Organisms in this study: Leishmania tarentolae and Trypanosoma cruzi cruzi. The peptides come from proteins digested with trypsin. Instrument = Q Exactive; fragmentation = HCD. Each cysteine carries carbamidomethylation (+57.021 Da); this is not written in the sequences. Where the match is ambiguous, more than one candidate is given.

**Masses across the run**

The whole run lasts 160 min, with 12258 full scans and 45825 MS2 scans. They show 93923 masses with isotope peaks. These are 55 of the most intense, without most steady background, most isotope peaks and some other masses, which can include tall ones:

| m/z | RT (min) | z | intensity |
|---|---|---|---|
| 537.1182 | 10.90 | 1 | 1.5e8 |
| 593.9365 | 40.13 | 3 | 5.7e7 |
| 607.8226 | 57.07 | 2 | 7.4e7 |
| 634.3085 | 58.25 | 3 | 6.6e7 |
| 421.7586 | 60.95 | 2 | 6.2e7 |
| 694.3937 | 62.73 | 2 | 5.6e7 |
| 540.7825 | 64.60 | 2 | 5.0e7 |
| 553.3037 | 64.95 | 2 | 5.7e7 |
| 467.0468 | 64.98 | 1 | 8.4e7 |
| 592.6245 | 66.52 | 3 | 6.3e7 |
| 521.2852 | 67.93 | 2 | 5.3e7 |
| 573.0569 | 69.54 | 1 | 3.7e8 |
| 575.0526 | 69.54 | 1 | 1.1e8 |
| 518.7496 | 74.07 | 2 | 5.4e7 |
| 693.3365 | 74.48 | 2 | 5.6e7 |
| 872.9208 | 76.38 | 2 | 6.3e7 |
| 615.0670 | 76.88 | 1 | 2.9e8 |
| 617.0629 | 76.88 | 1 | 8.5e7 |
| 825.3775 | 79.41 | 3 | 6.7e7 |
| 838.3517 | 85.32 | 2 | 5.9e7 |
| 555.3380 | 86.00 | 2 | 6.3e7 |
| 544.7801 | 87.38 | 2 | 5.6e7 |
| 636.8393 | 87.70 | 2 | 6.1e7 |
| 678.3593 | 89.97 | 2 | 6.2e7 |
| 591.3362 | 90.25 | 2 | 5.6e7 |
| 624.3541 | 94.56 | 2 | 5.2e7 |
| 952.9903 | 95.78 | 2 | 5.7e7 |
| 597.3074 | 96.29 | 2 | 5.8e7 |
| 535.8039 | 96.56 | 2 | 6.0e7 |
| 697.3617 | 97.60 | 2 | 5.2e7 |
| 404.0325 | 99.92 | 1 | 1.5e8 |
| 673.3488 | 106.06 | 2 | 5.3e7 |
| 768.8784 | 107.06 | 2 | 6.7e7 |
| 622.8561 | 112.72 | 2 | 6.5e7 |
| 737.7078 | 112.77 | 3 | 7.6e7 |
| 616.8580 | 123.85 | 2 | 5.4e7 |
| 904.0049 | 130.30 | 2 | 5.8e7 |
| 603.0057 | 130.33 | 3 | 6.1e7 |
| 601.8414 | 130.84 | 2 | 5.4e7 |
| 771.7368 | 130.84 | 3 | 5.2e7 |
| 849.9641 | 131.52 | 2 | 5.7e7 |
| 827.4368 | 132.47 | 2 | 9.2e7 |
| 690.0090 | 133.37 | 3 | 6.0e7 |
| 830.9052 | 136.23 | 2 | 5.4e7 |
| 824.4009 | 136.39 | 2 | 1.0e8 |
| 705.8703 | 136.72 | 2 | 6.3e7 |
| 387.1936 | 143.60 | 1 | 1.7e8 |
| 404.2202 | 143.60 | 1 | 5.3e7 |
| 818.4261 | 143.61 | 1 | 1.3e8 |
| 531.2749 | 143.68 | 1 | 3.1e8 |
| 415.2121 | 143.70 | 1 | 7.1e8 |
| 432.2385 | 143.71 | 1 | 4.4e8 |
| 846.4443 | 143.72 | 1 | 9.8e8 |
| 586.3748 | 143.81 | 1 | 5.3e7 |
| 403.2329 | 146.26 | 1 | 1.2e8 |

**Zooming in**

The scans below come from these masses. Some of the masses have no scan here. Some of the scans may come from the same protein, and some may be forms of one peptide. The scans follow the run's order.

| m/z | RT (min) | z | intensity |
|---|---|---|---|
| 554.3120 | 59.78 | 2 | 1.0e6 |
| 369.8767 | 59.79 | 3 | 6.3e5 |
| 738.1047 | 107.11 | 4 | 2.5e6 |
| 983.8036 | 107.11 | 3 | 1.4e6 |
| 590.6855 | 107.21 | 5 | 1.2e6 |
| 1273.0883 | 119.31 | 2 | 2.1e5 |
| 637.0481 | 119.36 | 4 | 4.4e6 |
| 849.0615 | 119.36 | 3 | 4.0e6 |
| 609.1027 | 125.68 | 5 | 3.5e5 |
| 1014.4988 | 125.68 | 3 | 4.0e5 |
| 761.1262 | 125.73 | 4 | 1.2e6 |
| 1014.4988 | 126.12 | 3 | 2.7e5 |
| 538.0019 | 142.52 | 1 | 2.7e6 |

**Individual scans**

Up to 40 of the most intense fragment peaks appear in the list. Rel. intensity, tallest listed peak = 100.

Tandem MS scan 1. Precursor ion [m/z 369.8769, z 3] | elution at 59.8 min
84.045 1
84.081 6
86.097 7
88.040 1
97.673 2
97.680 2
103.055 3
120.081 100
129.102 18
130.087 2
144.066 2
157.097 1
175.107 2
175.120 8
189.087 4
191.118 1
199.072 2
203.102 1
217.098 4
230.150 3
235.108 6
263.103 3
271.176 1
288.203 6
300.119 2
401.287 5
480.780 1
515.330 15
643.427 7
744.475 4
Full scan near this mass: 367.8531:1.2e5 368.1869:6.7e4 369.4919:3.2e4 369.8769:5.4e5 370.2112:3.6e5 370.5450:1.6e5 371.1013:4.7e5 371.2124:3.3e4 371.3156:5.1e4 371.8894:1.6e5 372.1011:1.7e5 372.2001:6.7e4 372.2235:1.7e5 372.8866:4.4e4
Peak assignments: 84.081 -> immonium K-NH3 | 86.097 -> immonium L/I | 88.040 -> immonium D | 120.081 -> immonium F | 175.107 -> TT-CO internal | 175.120 -> y1 | 203.102 -> TT internal | 230.150 -> TK internal | 235.108 -> a2 | 263.103 -> b2 | 271.176 -> y2-NH3 | 288.203 -> y2 | 401.287 -> y3 | 480.780 -> y8²⁺ | 515.330 -> y4 | 643.427 -> y5 | 744.475 -> y6
Best hit: FDTTKNILR
Confidence in the match: confident, 99%
Other contenders: none
From: Uncharacterized protein (LtaPh_3637500, A0A640KV49)

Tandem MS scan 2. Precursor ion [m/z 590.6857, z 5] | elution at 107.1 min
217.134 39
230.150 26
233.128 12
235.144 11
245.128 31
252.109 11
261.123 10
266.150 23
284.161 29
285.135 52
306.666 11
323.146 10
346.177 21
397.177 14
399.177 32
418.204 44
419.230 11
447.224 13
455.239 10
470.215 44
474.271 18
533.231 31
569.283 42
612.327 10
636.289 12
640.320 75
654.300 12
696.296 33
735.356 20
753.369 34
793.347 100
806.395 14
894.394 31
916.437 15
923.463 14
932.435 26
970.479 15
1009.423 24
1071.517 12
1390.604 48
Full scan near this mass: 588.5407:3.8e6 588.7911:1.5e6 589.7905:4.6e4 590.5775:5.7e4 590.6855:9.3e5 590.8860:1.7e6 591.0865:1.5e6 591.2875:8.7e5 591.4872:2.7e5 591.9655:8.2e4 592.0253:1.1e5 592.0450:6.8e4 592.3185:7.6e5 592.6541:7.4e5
Peak assignments: 217.134 -> PF-CO internal | 230.150 -> TK internal | 233.128 -> YP-CO internal | 245.128 -> PF internal | 252.109 -> HN internal | 261.123 -> YP internal | 266.150 -> PSV-H2O internal | 284.161 -> PSV internal | 285.135 -> FH internal | 323.146 -> HNA internal | 346.177 -> PFT internal | 397.177 -> y6²⁺ | 399.177 -> FHN internal | 418.204 -> y3 | 447.224 -> PSVY internal | 455.239 -> b4 | 470.215 -> FHNA internal | 474.271 -> PFTK internal | 533.231 -> y4 | 569.283 -> b5 | 612.327 -> a6 | 640.320 -> b6 | 696.296 -> y5 | 793.347 -> y6 | 806.395 -> b21³⁺ | 894.394 -> y7 | 932.435 -> y15²⁺ | 1009.423 -> y8 | 1390.604 -> y11
Best hit: AVFHNAPSVYPFTKPFHDTPYDQDR
Confidence in the match: confident, 99%
Other contenders: none
From: Uncharacterized protein (LtaPh_3637500, A0A640KV49)

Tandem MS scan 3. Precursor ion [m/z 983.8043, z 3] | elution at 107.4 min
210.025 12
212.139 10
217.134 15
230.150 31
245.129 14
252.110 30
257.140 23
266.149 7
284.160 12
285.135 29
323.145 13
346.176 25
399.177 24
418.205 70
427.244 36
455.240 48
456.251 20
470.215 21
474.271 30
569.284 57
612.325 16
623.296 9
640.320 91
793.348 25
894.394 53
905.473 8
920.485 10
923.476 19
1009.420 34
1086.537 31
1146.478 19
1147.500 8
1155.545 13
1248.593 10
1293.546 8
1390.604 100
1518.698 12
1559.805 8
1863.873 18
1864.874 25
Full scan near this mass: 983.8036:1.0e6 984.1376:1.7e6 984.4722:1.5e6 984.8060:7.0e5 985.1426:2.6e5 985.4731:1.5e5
Same neutral mass as scan 2, at another charge and at about the same time. Shared peaks include scan 2's b4, b5, b6, y3, y6, y7, y8 and y11.
Peak assignments: 212.139 -> TK-H2O internal | 217.134 -> PF-CO internal | 230.150 -> TK internal | 245.129 -> PF internal | 252.110 -> HN internal | 257.140 -> FH-CO internal | 266.149 -> PSV-H2O internal | 284.160 -> PSV internal | 285.135 -> FH internal | 323.145 -> HNA internal | 346.176 -> PFT internal | 399.177 -> FHN internal | 418.205 -> y3 | 427.244 -> a4 | 455.240 -> b4 | 470.215 -> FHNA internal | 474.271 -> PFTK internal | 569.284 -> b5 | 612.325 -> a6 | 623.296 -> b6-NH3 | 640.320 -> b6 | 793.348 -> y6 | 894.394 -> y7 | 923.476 -> b9 | 1009.420 -> y8 | 1086.537 -> b10 | 1146.478 -> y9 | 1155.545 -> y19²⁺ | 1293.546 -> y10 | 1390.604 -> y11 | 1518.698 -> y12 | 1559.805 -> b14 | 1863.873 -> y15 | 1864.874 -> y15 iso1
Best hit: AVFHNAPSVYPFTKPFHDTPYDQDR
Confidence in the match: confident, 99%
Other contenders: none
From: Uncharacterized protein (LtaPh_3637500, A0A640KV49)

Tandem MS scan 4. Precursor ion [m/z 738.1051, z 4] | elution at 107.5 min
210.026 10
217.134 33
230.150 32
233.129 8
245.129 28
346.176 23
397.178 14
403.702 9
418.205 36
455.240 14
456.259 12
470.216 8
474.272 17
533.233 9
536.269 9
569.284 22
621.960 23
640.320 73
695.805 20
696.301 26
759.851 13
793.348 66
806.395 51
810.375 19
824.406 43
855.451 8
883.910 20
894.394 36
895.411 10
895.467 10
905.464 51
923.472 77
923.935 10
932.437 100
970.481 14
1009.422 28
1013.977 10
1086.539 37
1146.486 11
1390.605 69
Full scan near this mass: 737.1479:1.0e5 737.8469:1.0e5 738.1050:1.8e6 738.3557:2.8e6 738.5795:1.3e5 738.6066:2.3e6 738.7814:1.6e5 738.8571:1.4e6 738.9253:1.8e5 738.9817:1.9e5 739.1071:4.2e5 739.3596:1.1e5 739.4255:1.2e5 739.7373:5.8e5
The same neutral mass as scan 3, in a different charge state and at about the same time. Shared peaks include that scan's b9, b10, y3, y6, y7, y8, y9 and y11.
Peak assignments: 217.134 -> PF-CO internal | 230.150 -> TK internal | 245.129 -> PF internal | 346.176 -> PFT internal | 397.178 -> y6²⁺ | 403.702 -> b8-H2O²⁺ | 418.205 -> y3 | 455.240 -> b4 | 470.216 -> FHNA internal | 474.272 -> PFTK internal | 533.233 -> y4 | 569.284 -> b5 | 621.960 -> y15³⁺ | 640.320 -> b6 | 695.805 -> y11²⁺ | 696.301 -> y5 | 759.851 -> y12²⁺ | 793.348 -> y6 | 806.395 -> b21³⁺ | 810.375 -> y13²⁺ | 824.406 -> b8 | 883.910 -> y14²⁺ | 894.394 -> y7 | 905.464 -> b9-H2O | 923.472 -> b9 | 932.437 -> y15²⁺ | 1009.422 -> y8 | 1013.977 -> y16²⁺ | 1086.539 -> b10 | 1146.486 -> y9 | 1390.605 -> y11
Best hit: AVFHNAPSVYPFTKPFHDTPYDQDR
Confidence in the match: confident, 99%
Other contenders: none
From: Uncharacterized protein (LtaPh_3637500, A0A640KV49)

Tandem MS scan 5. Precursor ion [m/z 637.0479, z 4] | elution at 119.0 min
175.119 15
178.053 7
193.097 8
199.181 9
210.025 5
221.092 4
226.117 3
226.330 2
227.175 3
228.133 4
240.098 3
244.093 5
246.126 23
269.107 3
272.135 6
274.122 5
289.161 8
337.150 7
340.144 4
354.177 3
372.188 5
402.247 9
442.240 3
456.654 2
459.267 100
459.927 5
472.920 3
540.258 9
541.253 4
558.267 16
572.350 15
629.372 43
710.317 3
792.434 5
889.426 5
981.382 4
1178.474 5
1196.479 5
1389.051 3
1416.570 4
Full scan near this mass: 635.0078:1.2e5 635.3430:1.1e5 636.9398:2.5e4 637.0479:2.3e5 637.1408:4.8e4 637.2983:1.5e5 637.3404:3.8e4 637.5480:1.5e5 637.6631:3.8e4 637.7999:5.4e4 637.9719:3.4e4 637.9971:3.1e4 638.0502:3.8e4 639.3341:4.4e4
Peak assignments: 175.119 -> y1 | 193.097 -> GY-CO internal | 221.092 -> GY internal | 228.133 -> LN internal | 244.093 -> b2 | 272.135 -> y2-NH3 | 289.161 -> y2 | 354.177 -> b3-H2O | 372.188 -> b3 | 402.247 -> y3 | 442.240 -> y4-NH3 | 459.267 -> y4 | 540.258 -> b4-H2O | 541.253 -> WPAW internal | 558.267 -> b4 | 572.350 -> y5 | 629.372 -> y6 | 792.434 -> y7
Best hit: ENKWPAWMDHGADGTGYGIGLNR
Confidence in the match: fairly confident, 90%
Other contenders: none
From: Uncharacterized protein (LtaPh_3637500, A0A640KV49)

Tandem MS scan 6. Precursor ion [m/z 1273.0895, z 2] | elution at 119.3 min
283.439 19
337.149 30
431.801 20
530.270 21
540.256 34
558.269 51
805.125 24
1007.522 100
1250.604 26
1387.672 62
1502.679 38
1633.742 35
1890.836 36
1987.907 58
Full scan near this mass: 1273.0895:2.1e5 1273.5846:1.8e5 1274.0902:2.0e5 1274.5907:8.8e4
Peak assignments: 530.270 -> a4 | 540.256 -> b4-H2O | 558.269 -> b4 | 1007.522 -> y10 | 1250.604 -> y13 | 1387.672 -> y14 | 1502.679 -> y15 | 1633.742 -> y16 | 1890.836 -> y18 | 1987.907 -> y19
Best hit: ENKWPAWMDHGADGTGYGIGLNR
Confidence in the match: fairly confident, 90%
Other contenders: none
From: Uncharacterized protein (LtaPh_3637500, A0A640KV49)

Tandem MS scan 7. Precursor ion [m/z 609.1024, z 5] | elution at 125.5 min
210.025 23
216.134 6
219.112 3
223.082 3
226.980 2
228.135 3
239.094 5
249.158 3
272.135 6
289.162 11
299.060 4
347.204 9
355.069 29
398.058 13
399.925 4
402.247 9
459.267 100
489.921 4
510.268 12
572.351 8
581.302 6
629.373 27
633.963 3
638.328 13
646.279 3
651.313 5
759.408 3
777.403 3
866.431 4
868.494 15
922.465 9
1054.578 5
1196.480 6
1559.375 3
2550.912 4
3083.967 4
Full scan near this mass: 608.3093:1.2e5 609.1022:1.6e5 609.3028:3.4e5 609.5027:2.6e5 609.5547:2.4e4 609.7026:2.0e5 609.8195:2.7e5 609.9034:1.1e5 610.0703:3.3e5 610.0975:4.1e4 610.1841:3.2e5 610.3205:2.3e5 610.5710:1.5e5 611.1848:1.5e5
Relative to scan 5, the neutral mass is about 496.31 Da heavier. The peaks in common include scan 5's y2, y3, y4, y5 and y6. Moved by the same mass: that scan's b3 to 868.494 (b7 here), b4 to 1054.578 (b8 here).
Peak assignments: 228.135 -> b2 | 272.135 -> y2-NH3 | 289.162 -> y2 | 402.247 -> y3 | 459.267 -> y4 | 572.351 -> y5 | 629.373 -> y6 | 868.494 -> b7 | 1054.578 -> b8
Best hit: NILRENKWPAWMDHGADGTGYGIGLNR
Confidence in the match: fairly confident, 90%
Other contenders: none
From: Uncharacterized protein (LtaPh_3637500, A0A640KV49)

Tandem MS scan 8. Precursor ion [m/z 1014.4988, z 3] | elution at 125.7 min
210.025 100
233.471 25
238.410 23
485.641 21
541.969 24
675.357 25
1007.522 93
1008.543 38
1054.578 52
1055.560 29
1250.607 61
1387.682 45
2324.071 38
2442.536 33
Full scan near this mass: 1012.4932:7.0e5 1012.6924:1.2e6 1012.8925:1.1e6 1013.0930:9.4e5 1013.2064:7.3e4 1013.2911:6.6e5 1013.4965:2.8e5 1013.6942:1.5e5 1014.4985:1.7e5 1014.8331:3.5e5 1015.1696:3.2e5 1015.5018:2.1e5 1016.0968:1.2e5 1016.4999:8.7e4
Relative to scan 6, the neutral mass is about 496.31 Da heavier. The peaks in common include scan 6's y10, y13 and y14. Shifted by that mass: that scan's b4 to 1054.578 (b8 here).
Peak assignments: 1007.522 -> y10 | 1054.578 -> b8 | 1250.607 -> y13 | 1387.682 -> y14
Best hit: NILRENKWPAWMDHGADGTGYGIGLNR
Confidence in the match: tentative, 60%
Other contenders: none
From: Uncharacterized protein (LtaPh_3637500, A0A640KV49), if the peptide is right

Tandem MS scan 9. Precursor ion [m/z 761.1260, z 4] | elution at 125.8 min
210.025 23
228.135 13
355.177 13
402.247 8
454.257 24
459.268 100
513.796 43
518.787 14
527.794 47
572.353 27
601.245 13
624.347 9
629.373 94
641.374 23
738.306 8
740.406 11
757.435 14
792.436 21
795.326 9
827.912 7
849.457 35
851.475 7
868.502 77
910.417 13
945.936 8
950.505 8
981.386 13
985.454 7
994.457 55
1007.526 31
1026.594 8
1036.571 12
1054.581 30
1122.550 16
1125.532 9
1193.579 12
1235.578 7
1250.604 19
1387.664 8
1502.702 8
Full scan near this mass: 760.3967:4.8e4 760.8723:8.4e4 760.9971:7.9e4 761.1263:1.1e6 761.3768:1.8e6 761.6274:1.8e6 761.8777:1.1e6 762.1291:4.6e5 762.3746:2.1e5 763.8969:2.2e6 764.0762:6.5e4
Same neutral mass as scan 7, in a different charge state and at about the same time. The peaks in common include that scan's b2, b7, b8, y3, y4, y5 and y6.
Peak assignments: 228.135 -> b2 | 355.177 -> WPA internal | 402.247 -> y3 | 459.268 -> y4 | 518.787 -> b8-H2O²⁺ | 527.794 -> b8²⁺ | 572.353 -> y5 | 601.245 -> PAWMD internal | 629.373 -> y6 | 738.306 -> PAWMDH internal | 740.406 -> b6 | 792.436 -> y7 | 827.912 -> b13²⁺ | 849.457 -> y8 | 851.475 -> b7-NH3 | 868.502 -> b7 | 910.417 -> y17²⁺ | 945.936 -> y18²⁺ | 950.505 -> y9 | 985.454 -> y19-H2O²⁺ | 994.457 -> y19²⁺ | 1007.526 -> y10 | 1036.571 -> b8-H2O | 1054.581 -> b8 | 1122.550 -> y11 | 1125.532 -> b20²⁺ | 1235.578 -> b22²⁺ | 1250.604 -> y13 | 1387.664 -> y14 | 1502.702 -> y15
Best hit: NILRENKWPAWMDHGADGTGYGIGLNR
Confidence in the match: confident, 99%
Other contenders: none
From: Uncharacterized protein (LtaPh_3637500, A0A640KV49)

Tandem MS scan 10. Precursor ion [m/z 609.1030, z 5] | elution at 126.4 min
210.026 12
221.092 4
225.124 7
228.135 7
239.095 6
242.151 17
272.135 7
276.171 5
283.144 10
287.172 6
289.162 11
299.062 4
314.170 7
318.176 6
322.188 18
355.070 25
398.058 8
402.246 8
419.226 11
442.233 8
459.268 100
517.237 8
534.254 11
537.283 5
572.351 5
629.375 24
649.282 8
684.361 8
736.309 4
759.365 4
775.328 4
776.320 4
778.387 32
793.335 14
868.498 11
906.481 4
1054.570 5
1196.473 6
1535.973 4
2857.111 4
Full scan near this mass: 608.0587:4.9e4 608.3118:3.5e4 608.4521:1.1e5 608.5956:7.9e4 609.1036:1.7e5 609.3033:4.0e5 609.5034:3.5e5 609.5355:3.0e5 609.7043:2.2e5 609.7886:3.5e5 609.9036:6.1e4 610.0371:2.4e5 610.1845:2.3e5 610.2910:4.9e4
The same precursor as scan 7. Shared peaks include scan 7's b2, b7, b8, y2, y3, y4, y5 and y6.
Peak assignments: 221.092 -> GY internal | 228.135 -> b2 | 272.135 -> y2-NH3 | 289.162 -> y2 | 402.246 -> y3 | 459.268 -> y4 | 572.351 -> y5 | 629.375 -> y6 | 868.498 -> b7 | 1054.570 -> b8
Best hit: NILRENKWPAWMDHGADGTGYGIGLNR
Confidence in the match: fairly confident, 90%
Other contenders: none
From: Uncharacterized protein (LtaPh_3637500, A0A640KV49)

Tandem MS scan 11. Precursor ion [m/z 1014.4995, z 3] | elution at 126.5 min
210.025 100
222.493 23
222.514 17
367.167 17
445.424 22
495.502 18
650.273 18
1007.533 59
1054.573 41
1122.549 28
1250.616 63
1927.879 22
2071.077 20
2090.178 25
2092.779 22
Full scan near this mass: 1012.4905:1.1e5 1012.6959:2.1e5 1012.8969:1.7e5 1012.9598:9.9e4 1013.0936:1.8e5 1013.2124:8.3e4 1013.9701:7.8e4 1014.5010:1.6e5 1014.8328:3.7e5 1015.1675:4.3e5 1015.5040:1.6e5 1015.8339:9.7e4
Same neutral mass as scan 9, in a different charge state. Shared peaks include scan 9's b8, y10, y11 and y13.
Peak assignments: 1007.533 -> y10 | 1054.573 -> b8 | 1122.549 -> y11 | 1250.616 -> y13
Best hit: NILRENKWPAWMDHGADGTGYGIGLNR
Confidence in the match: tentative, 60%
Other contenders: none
From: Uncharacterized protein (LtaPh_3637500, A0A640KV49), if the peptide is right

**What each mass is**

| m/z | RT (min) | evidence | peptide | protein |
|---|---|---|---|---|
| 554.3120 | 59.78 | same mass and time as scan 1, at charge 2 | FDTTKNILR | Uncharacterized protein (A0A640KV49) |
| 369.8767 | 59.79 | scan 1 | FDTTKNILR | Uncharacterized protein (A0A640KV49) |
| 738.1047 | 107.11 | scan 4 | AVFHNAPSVYPFTKPFHDTPYDQDR | Uncharacterized protein (A0A640KV49) |
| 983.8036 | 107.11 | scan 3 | AVFHNAPSVYPFTKPFHDTPYDQDR | Uncharacterized protein (A0A640KV49) |
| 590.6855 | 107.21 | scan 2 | AVFHNAPSVYPFTKPFHDTPYDQDR | Uncharacterized protein (A0A640KV49) |
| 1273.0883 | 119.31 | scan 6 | ENKWPAWMDHGADGTGYGIGLNR | Uncharacterized protein (A0A640KV49) |
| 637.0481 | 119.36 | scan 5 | ENKWPAWMDHGADGTGYGIGLNR | Uncharacterized protein (A0A640KV49) |
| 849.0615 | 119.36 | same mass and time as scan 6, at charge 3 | ENKWPAWMDHGADGTGYGIGLNR | Uncharacterized protein (A0A640KV49) |
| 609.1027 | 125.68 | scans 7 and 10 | NILRENKWPAWMDHGADGTGYGIGLNR | Uncharacterized protein (A0A640KV49) |
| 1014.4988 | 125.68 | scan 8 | NILRENKWPAWMDHGADGTGYGIGLNR (uncertain) | Uncharacterized protein (A0A640KV49), if the peptide is right |
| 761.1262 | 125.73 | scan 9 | NILRENKWPAWMDHGADGTGYGIGLNR | Uncharacterized protein (A0A640KV49) |
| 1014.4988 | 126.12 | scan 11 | NILRENKWPAWMDHGADGTGYGIGLNR (uncertain) | Uncharacterized protein (A0A640KV49), if the peptide is right |
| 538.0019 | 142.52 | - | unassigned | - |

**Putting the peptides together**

- Scans 1, 2, 3, 4, 5, 6, 7, 9 and 10: 4 peptides of Uncharacterized protein (LtaPh_3637500, A0A640KV49). These scans cover residues 10-34 and 37-68 of its 198 residues. Scans 8 and 11 may belong here too.